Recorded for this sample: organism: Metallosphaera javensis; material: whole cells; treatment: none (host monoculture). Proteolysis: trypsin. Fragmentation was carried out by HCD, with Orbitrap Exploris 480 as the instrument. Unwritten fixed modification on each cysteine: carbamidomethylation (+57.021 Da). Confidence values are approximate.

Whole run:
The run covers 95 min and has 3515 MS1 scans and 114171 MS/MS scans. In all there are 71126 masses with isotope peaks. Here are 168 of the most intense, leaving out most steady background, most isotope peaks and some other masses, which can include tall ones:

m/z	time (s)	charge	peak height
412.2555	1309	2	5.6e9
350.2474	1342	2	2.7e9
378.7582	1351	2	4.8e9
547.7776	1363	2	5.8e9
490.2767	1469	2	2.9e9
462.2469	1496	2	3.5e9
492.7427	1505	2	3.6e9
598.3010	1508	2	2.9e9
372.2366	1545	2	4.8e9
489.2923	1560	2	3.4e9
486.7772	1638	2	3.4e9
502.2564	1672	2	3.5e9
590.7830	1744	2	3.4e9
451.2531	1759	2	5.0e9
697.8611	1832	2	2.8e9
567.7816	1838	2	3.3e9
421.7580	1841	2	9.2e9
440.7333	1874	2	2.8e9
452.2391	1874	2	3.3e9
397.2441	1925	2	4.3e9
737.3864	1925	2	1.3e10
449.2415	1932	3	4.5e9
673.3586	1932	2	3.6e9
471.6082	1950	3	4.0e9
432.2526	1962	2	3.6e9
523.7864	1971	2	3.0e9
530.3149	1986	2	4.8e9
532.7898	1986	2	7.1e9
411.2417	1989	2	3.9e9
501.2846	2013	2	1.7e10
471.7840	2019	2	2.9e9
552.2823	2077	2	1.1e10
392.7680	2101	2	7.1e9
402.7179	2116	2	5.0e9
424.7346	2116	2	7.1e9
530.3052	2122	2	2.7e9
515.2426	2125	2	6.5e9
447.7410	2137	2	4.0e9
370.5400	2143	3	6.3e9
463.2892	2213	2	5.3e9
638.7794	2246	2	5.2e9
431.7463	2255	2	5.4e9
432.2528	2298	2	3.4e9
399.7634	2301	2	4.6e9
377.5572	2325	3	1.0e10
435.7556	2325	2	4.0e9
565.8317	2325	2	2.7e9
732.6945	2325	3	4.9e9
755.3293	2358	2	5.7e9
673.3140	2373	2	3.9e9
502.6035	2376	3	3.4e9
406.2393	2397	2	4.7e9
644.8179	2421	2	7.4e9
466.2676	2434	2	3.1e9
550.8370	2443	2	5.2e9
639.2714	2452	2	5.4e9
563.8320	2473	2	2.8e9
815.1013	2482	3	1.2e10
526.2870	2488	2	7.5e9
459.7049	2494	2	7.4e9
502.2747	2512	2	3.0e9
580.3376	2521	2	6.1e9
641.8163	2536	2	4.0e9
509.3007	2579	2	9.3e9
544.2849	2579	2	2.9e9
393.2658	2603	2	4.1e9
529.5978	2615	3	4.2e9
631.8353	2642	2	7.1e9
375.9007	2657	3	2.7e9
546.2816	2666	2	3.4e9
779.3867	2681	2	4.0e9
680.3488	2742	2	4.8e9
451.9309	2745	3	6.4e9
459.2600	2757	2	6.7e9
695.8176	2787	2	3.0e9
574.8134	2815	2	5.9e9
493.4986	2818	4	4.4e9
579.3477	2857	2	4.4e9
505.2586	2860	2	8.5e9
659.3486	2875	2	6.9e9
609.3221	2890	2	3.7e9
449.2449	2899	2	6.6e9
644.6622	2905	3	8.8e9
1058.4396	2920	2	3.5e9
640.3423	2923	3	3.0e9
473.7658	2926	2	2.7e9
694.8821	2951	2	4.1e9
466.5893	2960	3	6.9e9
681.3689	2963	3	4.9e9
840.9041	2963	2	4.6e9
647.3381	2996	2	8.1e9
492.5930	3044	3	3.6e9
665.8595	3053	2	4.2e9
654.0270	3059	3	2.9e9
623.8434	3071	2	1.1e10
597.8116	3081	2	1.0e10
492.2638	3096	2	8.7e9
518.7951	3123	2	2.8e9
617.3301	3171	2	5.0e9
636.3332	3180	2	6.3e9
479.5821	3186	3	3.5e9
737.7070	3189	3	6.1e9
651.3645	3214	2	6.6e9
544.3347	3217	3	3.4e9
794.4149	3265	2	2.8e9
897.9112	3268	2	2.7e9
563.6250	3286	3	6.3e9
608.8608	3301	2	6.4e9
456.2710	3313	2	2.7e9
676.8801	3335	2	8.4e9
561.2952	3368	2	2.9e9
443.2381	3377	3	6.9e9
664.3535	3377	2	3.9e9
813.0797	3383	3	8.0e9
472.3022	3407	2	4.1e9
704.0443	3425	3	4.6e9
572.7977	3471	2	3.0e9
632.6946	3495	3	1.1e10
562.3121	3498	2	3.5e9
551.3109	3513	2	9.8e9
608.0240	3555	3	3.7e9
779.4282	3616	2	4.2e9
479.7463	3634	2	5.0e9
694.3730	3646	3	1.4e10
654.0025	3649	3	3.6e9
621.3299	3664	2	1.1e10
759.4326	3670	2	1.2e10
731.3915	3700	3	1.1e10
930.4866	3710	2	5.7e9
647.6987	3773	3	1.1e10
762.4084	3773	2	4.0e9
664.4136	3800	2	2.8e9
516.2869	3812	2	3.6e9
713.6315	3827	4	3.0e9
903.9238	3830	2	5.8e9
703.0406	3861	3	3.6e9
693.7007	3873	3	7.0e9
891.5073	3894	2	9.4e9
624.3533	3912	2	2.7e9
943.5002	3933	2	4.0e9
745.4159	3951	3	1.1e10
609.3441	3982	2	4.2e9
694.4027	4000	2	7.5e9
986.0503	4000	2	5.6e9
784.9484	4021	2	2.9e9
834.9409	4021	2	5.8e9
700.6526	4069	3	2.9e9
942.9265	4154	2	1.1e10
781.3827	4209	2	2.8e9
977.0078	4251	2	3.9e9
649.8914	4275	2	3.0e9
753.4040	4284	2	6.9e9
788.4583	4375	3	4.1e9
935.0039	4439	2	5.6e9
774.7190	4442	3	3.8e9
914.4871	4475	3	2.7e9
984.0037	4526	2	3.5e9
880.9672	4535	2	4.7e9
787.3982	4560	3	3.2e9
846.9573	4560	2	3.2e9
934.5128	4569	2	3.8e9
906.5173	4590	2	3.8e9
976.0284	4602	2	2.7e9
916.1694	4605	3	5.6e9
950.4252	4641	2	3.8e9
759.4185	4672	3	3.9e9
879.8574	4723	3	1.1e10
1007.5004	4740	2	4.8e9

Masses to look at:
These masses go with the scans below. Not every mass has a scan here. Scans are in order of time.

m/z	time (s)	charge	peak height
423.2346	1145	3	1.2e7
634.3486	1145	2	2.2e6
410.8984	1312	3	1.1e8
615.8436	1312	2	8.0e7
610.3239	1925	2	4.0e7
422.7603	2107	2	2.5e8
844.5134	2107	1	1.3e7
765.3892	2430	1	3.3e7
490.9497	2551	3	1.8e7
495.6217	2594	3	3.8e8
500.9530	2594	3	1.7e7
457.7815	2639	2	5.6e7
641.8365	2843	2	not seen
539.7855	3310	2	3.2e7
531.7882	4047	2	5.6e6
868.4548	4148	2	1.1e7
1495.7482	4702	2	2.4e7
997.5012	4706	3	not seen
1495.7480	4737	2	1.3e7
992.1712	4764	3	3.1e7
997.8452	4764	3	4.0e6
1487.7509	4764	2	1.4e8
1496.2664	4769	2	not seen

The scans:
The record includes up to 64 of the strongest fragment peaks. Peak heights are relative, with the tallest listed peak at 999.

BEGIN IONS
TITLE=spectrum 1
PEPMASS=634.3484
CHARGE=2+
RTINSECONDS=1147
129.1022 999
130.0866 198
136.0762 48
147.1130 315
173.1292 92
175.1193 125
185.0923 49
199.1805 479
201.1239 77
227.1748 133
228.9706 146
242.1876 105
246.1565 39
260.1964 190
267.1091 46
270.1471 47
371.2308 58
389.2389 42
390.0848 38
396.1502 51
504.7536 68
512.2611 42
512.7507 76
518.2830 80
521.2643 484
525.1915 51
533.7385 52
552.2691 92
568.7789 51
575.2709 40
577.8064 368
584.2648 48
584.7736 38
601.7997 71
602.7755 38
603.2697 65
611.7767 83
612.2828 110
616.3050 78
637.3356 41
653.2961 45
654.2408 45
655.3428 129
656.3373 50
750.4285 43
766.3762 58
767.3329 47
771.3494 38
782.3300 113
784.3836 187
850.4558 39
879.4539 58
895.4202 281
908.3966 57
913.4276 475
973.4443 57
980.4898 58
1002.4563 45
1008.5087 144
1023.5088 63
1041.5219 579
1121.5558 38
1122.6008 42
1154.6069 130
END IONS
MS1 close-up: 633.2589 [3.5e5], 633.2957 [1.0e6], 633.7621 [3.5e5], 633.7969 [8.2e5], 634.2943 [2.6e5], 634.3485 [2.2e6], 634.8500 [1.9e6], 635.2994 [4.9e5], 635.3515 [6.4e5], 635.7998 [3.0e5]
Suggested sequence: ILKEEHEELK (prob. 0.99)
What each peak is: y1 = 147.11 | y2 = 260.20 | y3 = 389.24 | y4 = 518.28 | y5 = 655.34 | y6 = 784.38 | y7 = 913.43 | y8 = 1041.52 | y8++ = 521.26 | y9 = 1154.61 | y9++ = 577.81 | b2 = 227.17 | b7 = 879.45 | b8 = 1008.51 | b8++ = 504.75 | y1-H2O = 129.10 | y1-NH3 = 130.09 | y2-H2O = 242.19 | y3-H2O = 371.23 | y5-H2O = 637.34 | y6-H2O = 766.38 | y7-H2O = 895.42 | y8-H2O = 1023.51 | y8-H2O++ = 512.26 | y8-NH3++ = 512.75 | a2 = 199.18 | internal-EH = 267.11 | internal-EEH = 396.15 | internal-EEHE = 525.19

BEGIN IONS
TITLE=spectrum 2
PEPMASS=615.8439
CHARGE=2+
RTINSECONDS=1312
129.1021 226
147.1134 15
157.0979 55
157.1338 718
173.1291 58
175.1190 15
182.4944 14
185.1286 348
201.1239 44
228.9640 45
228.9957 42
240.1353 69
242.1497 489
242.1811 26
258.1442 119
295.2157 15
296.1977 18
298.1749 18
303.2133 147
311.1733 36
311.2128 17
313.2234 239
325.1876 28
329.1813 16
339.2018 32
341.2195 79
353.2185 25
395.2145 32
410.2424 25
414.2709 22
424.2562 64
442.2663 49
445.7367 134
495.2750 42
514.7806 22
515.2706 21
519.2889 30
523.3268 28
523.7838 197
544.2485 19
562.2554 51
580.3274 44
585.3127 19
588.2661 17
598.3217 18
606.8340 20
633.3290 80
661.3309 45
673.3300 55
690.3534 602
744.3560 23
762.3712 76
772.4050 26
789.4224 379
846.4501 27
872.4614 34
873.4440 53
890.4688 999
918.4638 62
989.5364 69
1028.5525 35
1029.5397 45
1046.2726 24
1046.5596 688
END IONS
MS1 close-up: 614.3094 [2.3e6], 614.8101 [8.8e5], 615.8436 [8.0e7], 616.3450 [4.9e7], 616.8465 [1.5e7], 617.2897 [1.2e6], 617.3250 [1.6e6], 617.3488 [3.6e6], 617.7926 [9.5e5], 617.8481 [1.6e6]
Suggested sequence: AIGVTVGNTDRK (prob. 0.99)
What each peak is: y1 = 147.11 | y2 = 303.21 | y4 = 519.29 | y5 = 633.33 | y6 = 690.35 | y7 = 789.42 | y7++ = 395.21 | y8 = 890.47 | y8++ = 445.74 | y9 = 989.54 | y9++ = 495.28 | y10 = 1046.56 | y10++ = 523.78 | y11++ = 580.33 | b2 = 185.13 | b3 = 242.15 | b4 = 341.22 | b5 = 442.27 | y1-H2O = 129.10 | y6-NH3 = 673.33 | y8-H2O = 872.46 | y8-NH3 = 873.44 | y10-H2O = 1028.55 | y10-NH3 = 1029.54 | y10-H2O++ = 514.78 | y10-NH3++ = 515.27 | b5-H2O = 424.26 | b6-H2O = 523.33 | a2 = 157.13 | a4 = 313.22 | a5 = 414.27 | precursor-H2O++ = 606.83 | internal-GV = 157.10 | internal-VT-CO = 173.13 | internal-VT = 201.12 | internal-GVT-H2O = 240.14 | internal-GVT = 258.14

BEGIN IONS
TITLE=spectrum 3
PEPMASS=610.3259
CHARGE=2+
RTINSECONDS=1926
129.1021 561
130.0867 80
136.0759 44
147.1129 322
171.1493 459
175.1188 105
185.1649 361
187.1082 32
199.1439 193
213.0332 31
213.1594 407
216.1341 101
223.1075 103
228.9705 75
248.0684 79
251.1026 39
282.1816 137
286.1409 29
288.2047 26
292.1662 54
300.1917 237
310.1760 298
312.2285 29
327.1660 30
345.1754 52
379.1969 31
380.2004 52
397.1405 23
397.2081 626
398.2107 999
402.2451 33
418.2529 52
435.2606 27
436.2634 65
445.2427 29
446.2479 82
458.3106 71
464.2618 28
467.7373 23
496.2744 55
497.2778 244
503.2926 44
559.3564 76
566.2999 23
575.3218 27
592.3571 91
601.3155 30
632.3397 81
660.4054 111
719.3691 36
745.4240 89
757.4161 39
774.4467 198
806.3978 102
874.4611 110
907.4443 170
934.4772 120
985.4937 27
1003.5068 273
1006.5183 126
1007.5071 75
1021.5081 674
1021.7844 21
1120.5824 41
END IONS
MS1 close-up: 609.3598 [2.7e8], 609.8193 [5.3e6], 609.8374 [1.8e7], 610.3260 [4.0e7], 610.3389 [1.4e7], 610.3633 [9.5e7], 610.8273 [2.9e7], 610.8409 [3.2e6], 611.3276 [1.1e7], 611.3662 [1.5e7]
Suggested sequence: VVSCNTTGLLR (prob. 0.99)
What each peak is: y1 = 175.12 | y2 = 288.20 | y4 = 458.31 | y5 = 559.36 | y6 = 660.41 | y7 = 774.45 | y8 = 934.48 | y8++ = 467.74 | y9 = 1021.51 | y10 = 1120.58 | b2 = 199.14 | y7-NH3 = 757.42 | y9-H2O = 1003.51 | a2 = 171.15 | precursor-H2O++ = 601.32

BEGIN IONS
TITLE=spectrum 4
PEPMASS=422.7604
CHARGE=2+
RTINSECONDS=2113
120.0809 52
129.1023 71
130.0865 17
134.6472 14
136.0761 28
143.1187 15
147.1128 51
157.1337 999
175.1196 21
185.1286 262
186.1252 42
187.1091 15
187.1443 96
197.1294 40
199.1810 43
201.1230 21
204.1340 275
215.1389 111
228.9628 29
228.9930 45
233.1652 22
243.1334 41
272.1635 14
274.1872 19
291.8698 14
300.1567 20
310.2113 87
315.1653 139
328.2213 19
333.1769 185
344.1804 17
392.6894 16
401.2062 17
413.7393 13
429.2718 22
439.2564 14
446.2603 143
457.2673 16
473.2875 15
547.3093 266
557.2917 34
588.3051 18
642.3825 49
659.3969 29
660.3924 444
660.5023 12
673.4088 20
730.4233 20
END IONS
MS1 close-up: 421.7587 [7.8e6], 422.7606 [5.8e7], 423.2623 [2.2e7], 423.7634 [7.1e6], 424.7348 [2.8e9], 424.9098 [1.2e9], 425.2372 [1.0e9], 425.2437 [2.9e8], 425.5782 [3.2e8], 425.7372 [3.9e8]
Suggested sequence: AILTLEGK (prob. 0.99)
What each peak is: y1 = 147.11 | y2 = 204.13 | y3 = 333.18 | y4 = 446.26 | y5 = 547.31 | y6 = 660.39 | b2 = 185.13 | y1-H2O = 129.10 | y1-NH3 = 130.09 | y2-H2O = 186.13 | y2-NH3 = 187.11 | y3-H2O = 315.17 | y6-H2O = 642.38 | a2 = 157.13 | internal-LT-CO = 187.14 | internal-LT-H2O = 197.13 | internal-LT = 215.14 | internal-LE = 243.13 | internal-LEG = 300.16 | internal-ILT-H2O = 310.21 | internal-ILT = 328.22 | internal-TLE = 344.18 | internal-TLEG = 401.21 | internal-LTLE = 457.27

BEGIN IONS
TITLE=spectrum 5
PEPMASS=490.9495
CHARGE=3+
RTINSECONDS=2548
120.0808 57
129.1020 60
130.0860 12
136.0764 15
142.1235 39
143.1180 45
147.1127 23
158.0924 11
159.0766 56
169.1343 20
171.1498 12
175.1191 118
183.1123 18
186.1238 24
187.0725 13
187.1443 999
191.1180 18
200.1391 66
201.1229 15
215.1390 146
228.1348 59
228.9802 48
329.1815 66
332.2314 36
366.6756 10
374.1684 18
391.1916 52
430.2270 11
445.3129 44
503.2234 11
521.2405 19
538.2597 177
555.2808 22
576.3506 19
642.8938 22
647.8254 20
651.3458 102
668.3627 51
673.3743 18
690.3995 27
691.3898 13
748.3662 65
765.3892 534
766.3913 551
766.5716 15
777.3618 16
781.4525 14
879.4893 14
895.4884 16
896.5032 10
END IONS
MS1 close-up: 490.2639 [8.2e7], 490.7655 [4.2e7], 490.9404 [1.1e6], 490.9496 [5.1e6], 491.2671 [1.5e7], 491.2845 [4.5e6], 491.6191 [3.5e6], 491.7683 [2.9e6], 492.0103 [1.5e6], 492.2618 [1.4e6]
Suggested sequence: DAPK(+14.02)ELLNMIGKK (prob. 0.65); DAPKE(+14.02)LLNMIGKK (prob. 0.20)
The site of the modification is ambiguous.
What each peak is (first sequence): y1 = 147.11 | y3 = 332.23 | y4 = 445.31 | y5 = 576.35 | y6 = 690.40 | y11++ = 642.89 | b2 = 187.07 | b5 = 555.28 | b6 = 668.36 | b7 = 781.45 | b8 = 895.49 | y1-H2O = 129.10 | y1-NH3 = 130.09 | y6-NH3 = 673.37 | b5-NH3 = 538.26 | b6-NH3 = 651.35 | a2 = 159.08

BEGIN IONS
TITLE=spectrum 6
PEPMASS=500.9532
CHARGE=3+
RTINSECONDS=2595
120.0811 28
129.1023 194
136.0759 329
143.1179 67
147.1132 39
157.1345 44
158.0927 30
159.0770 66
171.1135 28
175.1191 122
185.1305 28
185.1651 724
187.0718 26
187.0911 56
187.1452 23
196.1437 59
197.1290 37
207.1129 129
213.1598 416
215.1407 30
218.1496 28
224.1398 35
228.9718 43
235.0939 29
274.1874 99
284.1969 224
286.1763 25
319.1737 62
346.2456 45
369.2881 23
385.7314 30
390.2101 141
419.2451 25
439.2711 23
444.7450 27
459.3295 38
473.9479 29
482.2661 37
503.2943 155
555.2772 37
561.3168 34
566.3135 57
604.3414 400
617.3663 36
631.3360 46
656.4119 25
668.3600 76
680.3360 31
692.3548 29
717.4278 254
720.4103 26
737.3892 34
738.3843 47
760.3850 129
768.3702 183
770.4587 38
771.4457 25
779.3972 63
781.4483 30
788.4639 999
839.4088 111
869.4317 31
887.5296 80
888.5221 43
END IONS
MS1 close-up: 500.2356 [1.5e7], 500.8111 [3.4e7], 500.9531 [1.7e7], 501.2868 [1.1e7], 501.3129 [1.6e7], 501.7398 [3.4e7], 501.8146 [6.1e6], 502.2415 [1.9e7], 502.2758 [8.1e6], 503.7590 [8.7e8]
Suggested sequence: DAPK(+14.02)ELLNM(+15.99)IGK(+14.02)K (prob. 0.30); DAPKE(+14.02)LLNM(+15.99)IGK(+14.02)K (prob. 0.10)
The site of the modification is ambiguous.
What each peak is (first sequence): y1 = 147.11 | y3 = 346.25 | y4 = 459.33 | y6 = 720.41 | b2 = 187.07 | b5 = 555.28 | b6 = 668.36 | b7 = 781.45 | y1-H2O = 129.10 | y6-CH4SO = 656.41 | a2 = 159.08

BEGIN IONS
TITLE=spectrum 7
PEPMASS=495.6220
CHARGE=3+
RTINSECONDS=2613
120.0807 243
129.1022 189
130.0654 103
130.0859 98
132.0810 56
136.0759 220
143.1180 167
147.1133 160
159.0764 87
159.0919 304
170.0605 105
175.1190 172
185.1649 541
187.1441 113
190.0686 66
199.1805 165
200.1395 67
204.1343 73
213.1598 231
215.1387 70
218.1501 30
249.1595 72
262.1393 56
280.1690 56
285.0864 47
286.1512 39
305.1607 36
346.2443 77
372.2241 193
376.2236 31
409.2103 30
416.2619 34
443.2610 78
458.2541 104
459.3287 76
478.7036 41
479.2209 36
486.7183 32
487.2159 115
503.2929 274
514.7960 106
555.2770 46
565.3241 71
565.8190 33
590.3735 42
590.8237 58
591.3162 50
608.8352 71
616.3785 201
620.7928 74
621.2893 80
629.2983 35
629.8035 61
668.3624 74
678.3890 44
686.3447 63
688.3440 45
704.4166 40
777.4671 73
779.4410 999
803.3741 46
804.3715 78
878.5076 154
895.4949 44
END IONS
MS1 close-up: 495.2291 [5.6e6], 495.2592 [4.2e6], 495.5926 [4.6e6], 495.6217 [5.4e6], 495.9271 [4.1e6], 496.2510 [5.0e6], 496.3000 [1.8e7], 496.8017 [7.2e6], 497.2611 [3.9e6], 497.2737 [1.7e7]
Suggested sequence: DAPK(+14.02)ELLNMIGK(+14.02)K (prob. 0.20); D(+14.02)APKELLNMIGK(+14.02)K (prob. 0.10); DAPKE(+14.02)LLNMIGK(+14.02)K (prob. 0.05)
The site of the modification is ambiguous.
What each peak is (first sequence): y1 = 147.11 | y3 = 346.24 | y4 = 459.33 | y5 = 590.37 | y6 = 704.42 | b5 = 555.28 | b6 = 668.36 | b8 = 895.49 | y1-H2O = 129.10 | y1-NH3 = 130.09 | b4-NH3 = 409.21 | a2 = 159.08

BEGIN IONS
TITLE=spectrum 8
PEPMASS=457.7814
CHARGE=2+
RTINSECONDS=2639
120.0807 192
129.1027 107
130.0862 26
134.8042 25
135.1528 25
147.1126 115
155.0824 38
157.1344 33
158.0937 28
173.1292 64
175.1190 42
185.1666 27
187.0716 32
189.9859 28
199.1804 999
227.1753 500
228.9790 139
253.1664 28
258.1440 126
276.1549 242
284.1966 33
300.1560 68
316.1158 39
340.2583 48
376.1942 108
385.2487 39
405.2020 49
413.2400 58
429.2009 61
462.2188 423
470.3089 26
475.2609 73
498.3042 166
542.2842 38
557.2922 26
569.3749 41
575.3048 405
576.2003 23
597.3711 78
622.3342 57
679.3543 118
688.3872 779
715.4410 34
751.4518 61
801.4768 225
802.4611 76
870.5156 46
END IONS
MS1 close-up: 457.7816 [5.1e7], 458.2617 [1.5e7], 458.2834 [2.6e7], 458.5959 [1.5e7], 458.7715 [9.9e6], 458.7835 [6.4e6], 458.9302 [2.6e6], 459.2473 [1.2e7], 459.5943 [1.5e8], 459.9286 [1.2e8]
Suggested sequence: LLLLGEEK (prob. 0.99)
What each peak is: y1 = 147.11 | y2 = 276.15 | y3 = 405.20 | y4 = 462.22 | y5 = 575.30 | y6 = 688.39 | y7 = 801.48 | b2 = 227.18 | b3 = 340.26 | y1-H2O = 129.10 | y1-NH3 = 130.09 | y2-H2O = 258.14 | y5-H2O = 557.29 | a2 = 199.18 | internal-GE = 187.07 | internal-LLG = 284.20 | internal-LGE = 300.16 | internal-GEE = 316.12 | internal-LLGE = 413.24 | internal-LGEE = 429.20
Looks chimeric with: LRVEVPGFVSNR [z=3] - y1 = 175.12 | y3 = 376.19 | y4 = 475.26 | b4 = 498.30 | b5 = 597.37 | y5 = 622.33 | y6 = 679.35

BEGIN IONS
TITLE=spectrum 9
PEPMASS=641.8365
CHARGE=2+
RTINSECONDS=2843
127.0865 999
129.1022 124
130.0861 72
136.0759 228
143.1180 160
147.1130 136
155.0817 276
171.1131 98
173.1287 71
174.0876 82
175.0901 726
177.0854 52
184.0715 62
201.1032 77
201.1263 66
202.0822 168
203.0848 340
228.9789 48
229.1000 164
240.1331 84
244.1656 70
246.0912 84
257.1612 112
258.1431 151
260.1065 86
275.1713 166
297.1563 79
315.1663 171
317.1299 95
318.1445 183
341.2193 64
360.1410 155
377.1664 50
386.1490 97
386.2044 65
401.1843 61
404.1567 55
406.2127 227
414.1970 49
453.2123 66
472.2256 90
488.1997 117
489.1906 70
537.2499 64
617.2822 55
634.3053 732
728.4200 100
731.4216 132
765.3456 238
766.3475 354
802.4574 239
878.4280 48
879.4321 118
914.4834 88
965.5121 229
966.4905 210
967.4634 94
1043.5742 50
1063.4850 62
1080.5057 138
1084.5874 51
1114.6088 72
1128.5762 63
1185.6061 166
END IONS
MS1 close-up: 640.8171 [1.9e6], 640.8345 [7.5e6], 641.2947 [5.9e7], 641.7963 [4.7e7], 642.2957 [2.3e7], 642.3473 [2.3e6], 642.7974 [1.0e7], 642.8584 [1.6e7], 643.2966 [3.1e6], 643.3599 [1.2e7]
Suggested sequence: PGYYASFRPPK (prob. 0.90)
What each peak is: y1 = 147.11 | y2 = 244.17 | y3 = 341.22 | y6 = 731.42 | y7 = 802.46 | y8 = 965.51 | y9 = 1128.58 | y10 = 1185.61 | b2 = 155.08 | b3 = 318.14 | y1-H2O = 129.10 | y1-NH3 = 130.09 | a2 = 127.09 | immonium Y = 136.08

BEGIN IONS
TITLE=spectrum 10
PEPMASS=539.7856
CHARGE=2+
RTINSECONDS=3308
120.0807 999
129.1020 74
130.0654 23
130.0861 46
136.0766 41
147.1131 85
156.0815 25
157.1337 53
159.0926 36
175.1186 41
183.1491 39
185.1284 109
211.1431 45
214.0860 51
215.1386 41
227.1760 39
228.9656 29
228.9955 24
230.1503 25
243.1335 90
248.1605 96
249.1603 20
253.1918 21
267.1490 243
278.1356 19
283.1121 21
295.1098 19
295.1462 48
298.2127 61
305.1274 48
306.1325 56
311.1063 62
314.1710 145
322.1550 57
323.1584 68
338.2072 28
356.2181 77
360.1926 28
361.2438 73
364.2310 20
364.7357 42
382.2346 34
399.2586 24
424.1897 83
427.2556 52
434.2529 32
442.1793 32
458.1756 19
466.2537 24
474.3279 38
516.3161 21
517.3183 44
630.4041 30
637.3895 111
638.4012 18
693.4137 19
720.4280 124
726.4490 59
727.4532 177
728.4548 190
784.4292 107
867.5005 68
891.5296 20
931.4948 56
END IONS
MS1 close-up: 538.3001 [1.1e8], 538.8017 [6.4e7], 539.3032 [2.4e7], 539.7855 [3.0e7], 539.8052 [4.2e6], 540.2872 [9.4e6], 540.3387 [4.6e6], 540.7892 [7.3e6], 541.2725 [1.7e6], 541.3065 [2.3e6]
Suggested sequence: FFM(+15.99)YLLTK (prob. 0.99)
What each peak is: y1 = 147.11 | y2 = 248.16 | y3 = 361.24 | y4 = 474.33 | y5 = 637.39 | y6 = 784.43 | y7 = 931.49 | y7++ = 466.25 | b2 = 295.15 | b3 = 442.18 | y1-H2O = 129.10 | y1-NH3 = 130.09 | y2-H2O = 230.15 | y6-CH4SO = 720.43 | y7-CH4SO = 867.50 | y7-CH4SO++ = 434.25 | a2 = 267.15 | internal-LT = 215.14 | internal-LL = 227.18 | internal-M(+15.99)Y-CO = 283.11 | internal-FM(+15.99) = 295.11 | internal-M(+15.99)Y = 311.11 | internal-M(+15.99)YL = 424.19 | internal-FM(+15.99)Y = 458.18 | immonium F = 120.08 | immonium Y = 136.08

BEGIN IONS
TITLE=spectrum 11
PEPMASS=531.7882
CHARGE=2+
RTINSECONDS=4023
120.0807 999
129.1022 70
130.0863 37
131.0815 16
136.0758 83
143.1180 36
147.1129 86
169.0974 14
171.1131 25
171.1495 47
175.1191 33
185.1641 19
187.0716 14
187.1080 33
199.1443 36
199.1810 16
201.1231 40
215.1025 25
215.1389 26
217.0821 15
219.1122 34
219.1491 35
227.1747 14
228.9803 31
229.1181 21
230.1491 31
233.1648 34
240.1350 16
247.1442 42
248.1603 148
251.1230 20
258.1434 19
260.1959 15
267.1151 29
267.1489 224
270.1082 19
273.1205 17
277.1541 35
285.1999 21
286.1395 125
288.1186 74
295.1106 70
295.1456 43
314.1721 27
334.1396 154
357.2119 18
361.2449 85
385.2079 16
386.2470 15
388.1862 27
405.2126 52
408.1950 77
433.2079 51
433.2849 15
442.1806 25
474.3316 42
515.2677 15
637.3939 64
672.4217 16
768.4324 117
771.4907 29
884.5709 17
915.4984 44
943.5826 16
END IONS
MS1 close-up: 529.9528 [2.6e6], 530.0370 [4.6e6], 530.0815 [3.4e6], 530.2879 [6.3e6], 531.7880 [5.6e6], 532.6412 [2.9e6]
Relative to scan 10, the neutral mass is about 15.99 Da lighter. Shared peaks include scan 10's b2, y1, y2, y3, y4 and y5. Moved by the same mass: scan 10's y6 to 768.43, y7 to 915.50.
Suggested sequence: FFMYLLTK (prob. 0.99)
What each peak is: y1 = 147.11 | y2 = 248.16 | y3 = 361.24 | y4 = 474.33 | y5 = 637.39 | y6 = 768.43 | y7 = 915.50 | b2 = 295.15 | y1-H2O = 129.10 | y1-NH3 = 130.09 | y2-H2O = 230.15 | a2 = 267.15 | internal-LL-CO = 199.18 | internal-LT = 215.14 | internal-LL = 227.17 | internal-MY-CO = 267.12 | internal-YL = 277.15 | internal-MY = 295.11 | internal-MYL = 408.20 | internal-FMY = 442.18 | immonium F = 120.08 | immonium Y = 136.08
Looks chimeric with: GTVDAEHIVWVLVR [z=3] - y1 = 175.12 | b3 = 258.14 | y5 = 672.42 | y6 = 771.49 | y7 = 884.57

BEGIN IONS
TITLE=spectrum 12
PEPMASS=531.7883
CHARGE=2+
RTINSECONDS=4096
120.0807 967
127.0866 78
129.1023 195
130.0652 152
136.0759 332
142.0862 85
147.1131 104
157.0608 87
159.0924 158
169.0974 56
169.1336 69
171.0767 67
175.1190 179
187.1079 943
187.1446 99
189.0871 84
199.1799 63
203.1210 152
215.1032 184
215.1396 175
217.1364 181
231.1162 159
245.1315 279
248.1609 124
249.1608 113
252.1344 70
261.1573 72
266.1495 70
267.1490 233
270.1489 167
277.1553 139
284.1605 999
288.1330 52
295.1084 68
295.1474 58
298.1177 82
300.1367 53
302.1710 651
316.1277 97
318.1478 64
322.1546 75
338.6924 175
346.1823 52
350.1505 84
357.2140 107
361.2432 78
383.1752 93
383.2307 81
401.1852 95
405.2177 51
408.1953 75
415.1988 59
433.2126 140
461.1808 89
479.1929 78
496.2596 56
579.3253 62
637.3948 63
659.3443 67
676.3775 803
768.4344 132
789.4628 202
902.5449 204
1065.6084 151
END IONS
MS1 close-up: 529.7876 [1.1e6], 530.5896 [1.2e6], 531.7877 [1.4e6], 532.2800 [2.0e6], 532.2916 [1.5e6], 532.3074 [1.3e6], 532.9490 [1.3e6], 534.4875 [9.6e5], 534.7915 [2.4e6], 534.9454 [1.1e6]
The same precursor as scan 11. Recurring here: that scan's b2, y1, y2, y3, y5 and y6.
Suggested sequence: FFMYLLTK (prob. 0.99)
What each peak is: y1 = 147.11 | y2 = 248.16 | y3 = 361.24 | y5 = 637.39 | y6 = 768.43 | b2 = 295.15 | y1-H2O = 129.10 | a2 = 267.15 | immonium F = 120.08 | immonium Y = 136.08

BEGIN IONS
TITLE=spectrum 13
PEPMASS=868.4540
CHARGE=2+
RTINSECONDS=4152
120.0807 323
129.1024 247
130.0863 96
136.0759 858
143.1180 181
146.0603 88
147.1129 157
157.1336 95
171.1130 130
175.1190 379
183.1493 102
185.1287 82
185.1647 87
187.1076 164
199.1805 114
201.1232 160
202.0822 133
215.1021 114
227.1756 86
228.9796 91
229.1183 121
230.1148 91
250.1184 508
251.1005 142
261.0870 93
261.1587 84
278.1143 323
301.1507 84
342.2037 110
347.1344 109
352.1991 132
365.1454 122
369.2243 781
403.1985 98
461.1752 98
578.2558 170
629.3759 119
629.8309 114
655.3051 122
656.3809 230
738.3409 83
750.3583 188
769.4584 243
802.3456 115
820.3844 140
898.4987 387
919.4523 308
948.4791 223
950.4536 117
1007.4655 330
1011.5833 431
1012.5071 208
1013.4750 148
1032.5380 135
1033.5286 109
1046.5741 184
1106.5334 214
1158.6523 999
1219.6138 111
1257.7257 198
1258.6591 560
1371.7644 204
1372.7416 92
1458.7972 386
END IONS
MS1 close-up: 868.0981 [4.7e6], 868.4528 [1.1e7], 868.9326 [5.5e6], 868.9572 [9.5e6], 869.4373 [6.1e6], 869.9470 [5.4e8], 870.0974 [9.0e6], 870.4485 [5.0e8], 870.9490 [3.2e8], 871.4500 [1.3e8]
Suggested sequence: NYSNVFLEISSIPPR (prob. 0.99)
What each peak is: y1 = 175.12 | y3 = 369.22 | y7 = 769.46 | y8 = 898.50 | y9 = 1011.58 | y10 = 1158.65 | y11 = 1257.73 | y12 = 1371.76 | y13 = 1458.80 | b2 = 278.11 | b3 = 365.15 | b5 = 578.26 | y3-NH3 = 352.20 | b2-NH3 = 261.09 | b3-H2O = 347.13 | b4-H2O = 461.18 | a2 = 250.12 | internal-IS = 201.12 | internal-SN = 202.08 | internal-YS = 251.10 | internal-FL = 261.16 | internal-SNV = 301.15 | immonium F = 120.08 | immonium Y = 136.08

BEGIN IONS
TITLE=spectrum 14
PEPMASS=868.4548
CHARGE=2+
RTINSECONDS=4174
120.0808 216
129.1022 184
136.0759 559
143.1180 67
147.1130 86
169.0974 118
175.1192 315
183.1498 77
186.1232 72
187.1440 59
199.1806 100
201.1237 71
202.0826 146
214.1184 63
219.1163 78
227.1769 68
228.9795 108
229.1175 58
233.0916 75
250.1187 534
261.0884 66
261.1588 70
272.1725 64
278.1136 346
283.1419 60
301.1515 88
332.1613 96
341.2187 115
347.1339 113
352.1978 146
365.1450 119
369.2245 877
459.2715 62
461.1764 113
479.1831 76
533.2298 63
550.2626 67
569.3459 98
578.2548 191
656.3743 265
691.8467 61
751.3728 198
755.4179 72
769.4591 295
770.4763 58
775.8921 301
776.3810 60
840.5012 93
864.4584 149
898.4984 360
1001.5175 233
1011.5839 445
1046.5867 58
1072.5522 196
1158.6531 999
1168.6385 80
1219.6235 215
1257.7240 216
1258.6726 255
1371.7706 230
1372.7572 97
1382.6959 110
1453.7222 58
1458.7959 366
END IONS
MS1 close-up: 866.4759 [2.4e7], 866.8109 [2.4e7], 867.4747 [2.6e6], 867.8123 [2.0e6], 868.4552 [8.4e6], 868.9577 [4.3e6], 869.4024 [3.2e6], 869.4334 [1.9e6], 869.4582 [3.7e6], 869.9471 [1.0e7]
Same precursor as scan 13 and at about the same time. Recurring here: that scan's y3, y7, y8, y9, y10, y11, y12 and y13.
Suggested sequence: NYSNVFLEISSIPPR (prob. 0.99)
What each peak is: y1 = 175.12 | y2 = 272.17 | y3 = 369.22 | y5 = 569.35 | y6 = 656.37 | y7 = 769.46 | y8 = 898.50 | y9 = 1011.58 | y10 = 1158.65 | y11 = 1257.72 | y12 = 1371.77 | y13 = 1458.80 | b2 = 278.11 | b3 = 365.15 | b4 = 479.18 | b5 = 578.25 | y3-NH3 = 352.20 | b2-NH3 = 261.09 | b3-H2O = 347.13 | b4-H2O = 461.18 | a2 = 250.12 | a5 = 550.26 | internal-NV-CO = 186.12 | internal-IS = 201.12 | internal-SN = 202.08 | internal-NV = 214.12 | internal-FL = 261.16 | internal-SNV-H2O = 283.14 | internal-SNV = 301.15 | immonium F = 120.08 | immonium Y = 136.08

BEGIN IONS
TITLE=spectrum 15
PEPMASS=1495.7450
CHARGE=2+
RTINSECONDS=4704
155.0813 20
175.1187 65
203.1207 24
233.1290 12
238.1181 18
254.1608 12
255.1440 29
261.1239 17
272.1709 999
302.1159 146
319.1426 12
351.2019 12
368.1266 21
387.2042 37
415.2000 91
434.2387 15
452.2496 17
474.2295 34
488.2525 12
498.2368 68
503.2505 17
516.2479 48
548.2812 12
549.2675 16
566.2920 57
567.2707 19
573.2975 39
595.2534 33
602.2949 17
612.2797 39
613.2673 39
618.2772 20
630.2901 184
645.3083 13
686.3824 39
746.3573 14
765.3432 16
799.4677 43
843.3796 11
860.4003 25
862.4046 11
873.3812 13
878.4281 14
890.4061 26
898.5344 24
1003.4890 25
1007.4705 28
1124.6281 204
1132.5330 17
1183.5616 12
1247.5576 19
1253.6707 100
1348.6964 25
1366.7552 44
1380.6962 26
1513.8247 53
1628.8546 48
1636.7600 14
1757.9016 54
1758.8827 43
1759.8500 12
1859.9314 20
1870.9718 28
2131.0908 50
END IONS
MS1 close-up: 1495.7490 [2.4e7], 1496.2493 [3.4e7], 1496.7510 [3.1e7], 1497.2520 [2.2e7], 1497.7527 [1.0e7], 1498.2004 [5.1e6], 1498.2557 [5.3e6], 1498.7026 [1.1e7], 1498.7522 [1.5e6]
Suggested sequence: MVPGM(+15.99)LTNPYLEDFIEPEVLLVSDPR (prob. 0.85); M(+15.99)VPGMLTNPYLEDFIEPEVLLVSDPR (prob. 0.10)
The site of the modification is ambiguous.
What each peak is (first sequence): y1 = 175.12 | y2 = 272.17 | y4 = 474.23 | y5 = 573.30 | y6 = 686.38 | y7 = 799.47 | y8 = 898.53 | y10 = 1124.63 | y11 = 1253.67 | y12 = 1366.76 | y13 = 1513.82 | y14 = 1628.85 | y15 = 1757.90 | y16 = 1870.97 | y18 = 2131.09 | y24++ = 1380.70 | b6 = 645.31 | b7 = 746.36 | b8 = 860.40 | y2-H2O = 254.16 | y2-NH3 = 255.14 | y24-CH4SO++ = 1348.70 | b8-NH3 = 843.38 | a2 = 203.12 | internal-PG = 155.08 | internal-M(+15.99)L = 261.12 | internal-PGM(+15.99) = 302.12 | internal-PGM(+15.99)L = 415.20 | internal-NPYL = 488.25 | internal-PYLE = 503.25 | internal-PGM(+15.99)LT = 516.25 | internal-PYLED = 618.28 | internal-PGM(+15.99)LTN = 630.29 | internal-PYLEDF = 765.34

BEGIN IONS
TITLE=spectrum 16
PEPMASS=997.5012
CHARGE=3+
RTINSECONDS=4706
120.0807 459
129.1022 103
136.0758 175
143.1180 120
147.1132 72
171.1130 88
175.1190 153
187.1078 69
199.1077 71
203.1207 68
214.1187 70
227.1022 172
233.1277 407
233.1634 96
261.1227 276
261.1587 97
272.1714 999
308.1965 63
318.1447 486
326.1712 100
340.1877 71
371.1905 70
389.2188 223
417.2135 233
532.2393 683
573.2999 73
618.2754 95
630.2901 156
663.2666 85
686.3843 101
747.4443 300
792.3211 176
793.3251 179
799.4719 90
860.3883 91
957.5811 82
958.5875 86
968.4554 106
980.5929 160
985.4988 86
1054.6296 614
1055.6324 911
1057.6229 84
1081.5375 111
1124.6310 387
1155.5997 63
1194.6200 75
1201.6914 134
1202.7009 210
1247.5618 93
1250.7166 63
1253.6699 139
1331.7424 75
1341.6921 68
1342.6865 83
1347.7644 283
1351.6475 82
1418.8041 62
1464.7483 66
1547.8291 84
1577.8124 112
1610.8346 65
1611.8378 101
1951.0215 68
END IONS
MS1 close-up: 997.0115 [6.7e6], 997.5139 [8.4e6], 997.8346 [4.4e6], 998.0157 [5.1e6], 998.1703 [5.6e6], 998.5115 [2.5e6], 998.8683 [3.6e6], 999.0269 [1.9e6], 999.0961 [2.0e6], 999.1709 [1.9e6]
Same neutral mass as scan 15, at another charge and at about the same time. Shared peaks include that scan's y1, y2, y5, y6, y7, y10 and y11.
Suggested sequence: MVPGM(+15.99)LTNPYLEDFIEPEVLLVSDPR (prob. 0.70); M(+15.99)VPGMLTNPYLEDFIEPEVLLVSDPR (prob. 0.15)
The site of the modification is ambiguous.
What each peak is (first sequence): y1 = 175.12 | y2 = 272.17 | y5 = 573.30 | y6 = 686.38 | y7 = 799.47 | y10 = 1124.63 | y11 = 1253.67 | y14-H2O = 1610.83 | y14-NH3 = 1611.84 | a2 = 203.12 | internal-PEV = 326.17 | internal-IEP = 340.19 | internal-PYLED = 618.28 | internal-PGM(+15.99)LTN = 630.29 | immonium F = 120.08 | immonium Y = 136.08

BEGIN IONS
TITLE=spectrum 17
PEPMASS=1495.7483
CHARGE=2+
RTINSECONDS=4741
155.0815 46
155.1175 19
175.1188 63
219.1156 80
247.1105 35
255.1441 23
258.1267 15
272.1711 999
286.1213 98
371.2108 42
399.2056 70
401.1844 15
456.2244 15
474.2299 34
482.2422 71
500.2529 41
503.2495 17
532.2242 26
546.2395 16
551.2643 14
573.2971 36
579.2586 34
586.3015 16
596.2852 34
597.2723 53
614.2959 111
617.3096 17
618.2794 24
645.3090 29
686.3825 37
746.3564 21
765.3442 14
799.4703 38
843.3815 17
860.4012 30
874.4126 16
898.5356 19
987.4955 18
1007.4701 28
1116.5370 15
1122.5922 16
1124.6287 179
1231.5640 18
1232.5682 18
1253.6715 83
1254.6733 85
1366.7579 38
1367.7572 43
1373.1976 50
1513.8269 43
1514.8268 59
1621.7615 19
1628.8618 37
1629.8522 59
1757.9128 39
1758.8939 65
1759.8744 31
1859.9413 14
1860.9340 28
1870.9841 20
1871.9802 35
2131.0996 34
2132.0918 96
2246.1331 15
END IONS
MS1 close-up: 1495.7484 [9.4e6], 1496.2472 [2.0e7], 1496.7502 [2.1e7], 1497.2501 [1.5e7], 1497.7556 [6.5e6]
The same precursor as scan 15. A modification may sit on another residue here, which would move the fragments between the two sites. Recurring here: that scan's y8, y10, y11, y12, y13, y14, y16 and y18.
Suggested sequence: M(+15.99)VPGMLTNPYLEDFIEPEVLLVSDPR (prob. 0.99)
What each peak is: y1 = 175.12 | y2 = 272.17 | y4 = 474.23 | y5 = 573.30 | y6 = 686.38 | y7 = 799.47 | y8 = 898.54 | y10 = 1124.63 | y11 = 1253.67 | y12 = 1366.76 | y13 = 1513.83 | y14 = 1628.86 | y16 = 1870.98 | y18 = 2131.10 | b2 = 247.11 | b4 = 401.18 | b5 = 532.22 | b6 = 645.31 | b7 = 746.36 | b8 = 860.40 | y2-NH3 = 255.14 | y4-H2O = 456.22 | a2 = 219.12 | a6 = 617.31 | internal-PG = 155.08 | internal-PGM = 286.12 | internal-PGML = 399.21 | internal-PGMLT = 500.25 | internal-PYLE = 503.25 | internal-PGMLTN = 614.30 | internal-PYLED = 618.28 | internal-PYLEDF = 765.34 | y11 iso1 = 1254.67 | y12 iso1 = 1367.76 | y13 iso1 = 1514.83 | y14 iso1 = 1629.85 | y16 iso1 = 1871.98

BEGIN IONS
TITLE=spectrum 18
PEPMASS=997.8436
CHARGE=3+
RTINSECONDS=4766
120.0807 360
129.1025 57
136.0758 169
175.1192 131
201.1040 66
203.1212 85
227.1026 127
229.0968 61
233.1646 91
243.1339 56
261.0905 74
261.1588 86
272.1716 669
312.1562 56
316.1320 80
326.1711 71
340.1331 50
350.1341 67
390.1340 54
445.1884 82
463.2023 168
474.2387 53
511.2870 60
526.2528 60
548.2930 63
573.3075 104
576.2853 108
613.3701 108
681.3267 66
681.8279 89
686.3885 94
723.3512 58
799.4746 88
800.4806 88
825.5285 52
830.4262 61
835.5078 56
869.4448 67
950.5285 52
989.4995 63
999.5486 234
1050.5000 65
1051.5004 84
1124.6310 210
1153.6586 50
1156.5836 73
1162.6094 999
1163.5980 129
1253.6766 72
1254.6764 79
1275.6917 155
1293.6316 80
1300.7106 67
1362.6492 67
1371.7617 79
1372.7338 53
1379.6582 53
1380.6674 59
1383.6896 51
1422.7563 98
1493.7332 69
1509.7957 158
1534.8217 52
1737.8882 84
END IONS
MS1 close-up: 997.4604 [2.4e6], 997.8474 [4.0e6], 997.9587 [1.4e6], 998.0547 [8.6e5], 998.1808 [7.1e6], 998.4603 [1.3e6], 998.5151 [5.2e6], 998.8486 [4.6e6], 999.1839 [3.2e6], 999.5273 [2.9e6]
Suggested sequence: MVPGM(+15.99)LTNPYLEDFIEPEVLLVSDPR at M+1 (prob. 0.35); MVP(+15.99)GMLTNPYLEDFIEPEVLLVSDPR at M+1 (prob. 0.35); M(+15.99)VPGMLTNPYLEDFIEPEVLLVSDPR at M+1 (prob. 0.15)
The site of the modification is ambiguous.
What each peak is (first sequence): y1 = 175.12 | y2 = 272.17 | y4 = 474.24 | y5 = 573.31 | y6 = 686.39 | y7 = 799.47 | y10 = 1124.63 | y11 = 1253.68 | y24++ = 1380.67 | b12 = 1362.65 | a2 = 203.12 | internal-PEV = 326.17 | immonium F = 120.08 | immonium Y = 136.08 | y7 iso1 = 800.48 | y11 iso1 = 1254.68

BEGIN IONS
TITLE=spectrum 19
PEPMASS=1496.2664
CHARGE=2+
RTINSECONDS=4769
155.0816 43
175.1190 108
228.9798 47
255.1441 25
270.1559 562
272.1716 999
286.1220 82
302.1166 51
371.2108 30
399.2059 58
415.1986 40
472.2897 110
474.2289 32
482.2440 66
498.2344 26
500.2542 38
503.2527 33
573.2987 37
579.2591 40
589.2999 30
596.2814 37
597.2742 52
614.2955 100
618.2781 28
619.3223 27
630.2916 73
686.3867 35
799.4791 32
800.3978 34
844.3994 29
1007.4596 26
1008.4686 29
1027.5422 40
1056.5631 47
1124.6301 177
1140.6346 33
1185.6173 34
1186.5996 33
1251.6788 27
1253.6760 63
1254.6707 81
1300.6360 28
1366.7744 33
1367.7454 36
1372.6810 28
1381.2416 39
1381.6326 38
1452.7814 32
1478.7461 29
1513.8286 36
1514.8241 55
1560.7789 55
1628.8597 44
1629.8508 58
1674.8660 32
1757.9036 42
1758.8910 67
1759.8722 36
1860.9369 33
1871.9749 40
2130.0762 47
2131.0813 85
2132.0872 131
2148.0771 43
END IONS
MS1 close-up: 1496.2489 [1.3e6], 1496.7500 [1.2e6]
Suggested sequence: M(+15.99)VPGMLTNPYLEDFIEPEVLLVSDPR at M+1 (prob. 0.60); MVPGM(+15.99)LTNPYLEDFIEPEVLLVSDPR at M+1 (prob. 0.20); MVP(+15.99)GMLTNPYLEDFIEPEVLLVSDPR at M+1 (prob. 0.10)
The site of the modification is ambiguous.
What each peak is (first sequence): y1 = 175.12 | y2 = 272.17 | y4 = 474.23 | y5 = 573.30 | y6 = 686.39 | y7 = 799.48 | y10 = 1124.63 | y11 = 1253.68 | y12 = 1366.77 | y13 = 1513.83 | y14 = 1628.86 | y15 = 1757.90 | y18 = 2131.08 | y24++ = 1372.68 | y2-NH3 = 255.14 | internal-PGM = 286.12 | internal-PGML = 399.21 | internal-PGMLT = 500.25 | internal-PYLE = 503.25 | internal-PGMLTN = 614.30 | internal-PYLED = 618.28 | y11 iso1 = 1254.67 | y13 iso1 = 1514.82 | y14 iso1 = 1629.85 | y18 iso1 = 2132.09

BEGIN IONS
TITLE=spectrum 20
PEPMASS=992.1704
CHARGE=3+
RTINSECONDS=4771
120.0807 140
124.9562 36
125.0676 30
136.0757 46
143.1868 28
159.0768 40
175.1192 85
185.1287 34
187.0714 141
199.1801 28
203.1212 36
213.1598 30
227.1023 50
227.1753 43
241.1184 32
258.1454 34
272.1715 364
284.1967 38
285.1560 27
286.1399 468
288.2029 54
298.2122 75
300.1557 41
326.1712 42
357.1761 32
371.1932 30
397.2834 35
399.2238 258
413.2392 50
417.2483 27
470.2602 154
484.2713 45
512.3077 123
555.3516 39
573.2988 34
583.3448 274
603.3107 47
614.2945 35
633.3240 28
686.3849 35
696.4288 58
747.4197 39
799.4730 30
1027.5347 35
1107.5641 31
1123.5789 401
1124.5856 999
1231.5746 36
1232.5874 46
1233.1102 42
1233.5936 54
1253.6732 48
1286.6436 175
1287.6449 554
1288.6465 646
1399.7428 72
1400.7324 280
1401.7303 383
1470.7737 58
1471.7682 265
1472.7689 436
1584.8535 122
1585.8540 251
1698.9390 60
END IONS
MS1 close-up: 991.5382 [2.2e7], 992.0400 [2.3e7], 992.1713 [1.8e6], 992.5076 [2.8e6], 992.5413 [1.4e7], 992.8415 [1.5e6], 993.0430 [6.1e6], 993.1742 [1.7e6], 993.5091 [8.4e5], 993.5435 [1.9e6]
Relative to scan 15, this peptide measures about 15.99 Da lighter. Shared peaks include scan 15's y1, y2, y5, y6, y7 and y11.
Suggested sequence: MVPGMLTNPYLEDFIEPEVLLVSDPR (prob. 0.60)
What each peak is: y1 = 175.12 | y2 = 272.17 | y5 = 573.30 | y6 = 686.38 | y7 = 799.47 | y11 = 1253.67 | y22-H2O++ = 1286.64 | a2 = 203.12 | immonium F = 120.08 | immonium Y = 136.08

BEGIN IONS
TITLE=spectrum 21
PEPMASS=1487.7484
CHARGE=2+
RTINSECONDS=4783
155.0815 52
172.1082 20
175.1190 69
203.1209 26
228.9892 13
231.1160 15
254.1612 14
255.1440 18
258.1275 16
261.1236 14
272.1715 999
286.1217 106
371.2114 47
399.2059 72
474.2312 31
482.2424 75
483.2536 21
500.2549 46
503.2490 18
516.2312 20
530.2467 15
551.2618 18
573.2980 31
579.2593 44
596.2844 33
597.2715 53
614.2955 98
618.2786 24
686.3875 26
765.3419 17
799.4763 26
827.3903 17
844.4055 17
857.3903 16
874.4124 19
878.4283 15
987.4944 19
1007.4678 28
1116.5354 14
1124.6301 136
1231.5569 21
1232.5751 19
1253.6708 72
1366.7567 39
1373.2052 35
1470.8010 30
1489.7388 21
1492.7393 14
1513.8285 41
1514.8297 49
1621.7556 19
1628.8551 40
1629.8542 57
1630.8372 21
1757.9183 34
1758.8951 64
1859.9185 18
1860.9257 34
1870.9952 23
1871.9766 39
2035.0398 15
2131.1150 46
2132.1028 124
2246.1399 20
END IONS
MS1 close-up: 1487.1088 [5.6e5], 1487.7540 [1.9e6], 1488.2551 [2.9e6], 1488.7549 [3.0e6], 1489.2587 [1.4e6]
Compared with scan 15, the neutral mass is about 15.99 Da lighter. The peaks in common include scan 15's y6, y10, y11, y12, y13, y14, y16 and y18. Shifted by that mass: that scan's b8 to 844.41.
Suggested sequence: MVPGMLTNPYLEDFIEPEVLLVSDPR (prob. 0.99)
What each peak is: y1 = 175.12 | y2 = 272.17 | y4 = 474.23 | y5 = 573.30 | y6 = 686.39 | y10 = 1124.63 | y11 = 1253.67 | y12 = 1366.76 | y13 = 1513.83 | y14 = 1628.86 | y16 = 1871.00 | y18 = 2131.12 | b2 = 231.12 | b5 = 516.23 | b8 = 844.41 | y2-H2O = 254.16 | y2-NH3 = 255.14 | a2 = 203.12 | internal-PG = 155.08 | internal-PY = 261.12 | internal-PGM = 286.12 | internal-PGML = 399.21 | internal-PGMLT = 500.25 | internal-PYLE = 503.25 | internal-PGMLTN = 614.30 | internal-PYLED = 618.28 | internal-PYLEDF = 765.34 | y13 iso1 = 1514.83 | y14 iso1 = 1629.85

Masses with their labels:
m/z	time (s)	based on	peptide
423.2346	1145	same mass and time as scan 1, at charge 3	ILKEEHEELK
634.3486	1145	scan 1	ILKEEHEELK
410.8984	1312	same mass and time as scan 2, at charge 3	AIGVTVGNTDRK
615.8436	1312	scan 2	AIGVTVGNTDRK
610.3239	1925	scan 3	VVSCNTTGLLR
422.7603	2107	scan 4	AILTLEGK
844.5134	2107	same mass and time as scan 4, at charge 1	AILTLEGK
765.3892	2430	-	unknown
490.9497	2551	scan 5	DAPK(+14.02)ELLNMIGKK (site uncertain)
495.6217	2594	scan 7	DAPK(+14.02)ELLNMIGK(+14.02)K (only a guess)
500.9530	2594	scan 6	DAPK(+14.02)ELLNM(+15.99)IGK(+14.02)K (only a guess)
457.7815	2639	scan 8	LLLLGEEK
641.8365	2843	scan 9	PGYYASFRPPK
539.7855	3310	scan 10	FFM(+15.99)YLLTK
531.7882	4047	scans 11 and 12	FFMYLLTK
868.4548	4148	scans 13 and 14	NYSNVFLEISSIPPR
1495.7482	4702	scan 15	MVPGM(+15.99)LTNPYLEDFIEPEVLLVSDPR (site uncertain)
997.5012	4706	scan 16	MVPGM(+15.99)LTNPYLEDFIEPEVLLVSDPR (site uncertain)
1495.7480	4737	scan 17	M(+15.99)VPGMLTNPYLEDFIEPEVLLVSDPR
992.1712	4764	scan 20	MVPGMLTNPYLEDFIEPEVLLVSDPR (uncertain)
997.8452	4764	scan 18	MVPGM(+15.99)LTNPYLEDFIEPEVLLVSDPR at M+1 (site uncertain)
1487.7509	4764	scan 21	MVPGMLTNPYLEDFIEPEVLLVSDPR
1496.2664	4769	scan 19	M(+15.99)VPGMLTNPYLEDFIEPEVLLVSDPR at M+1 (site uncertain)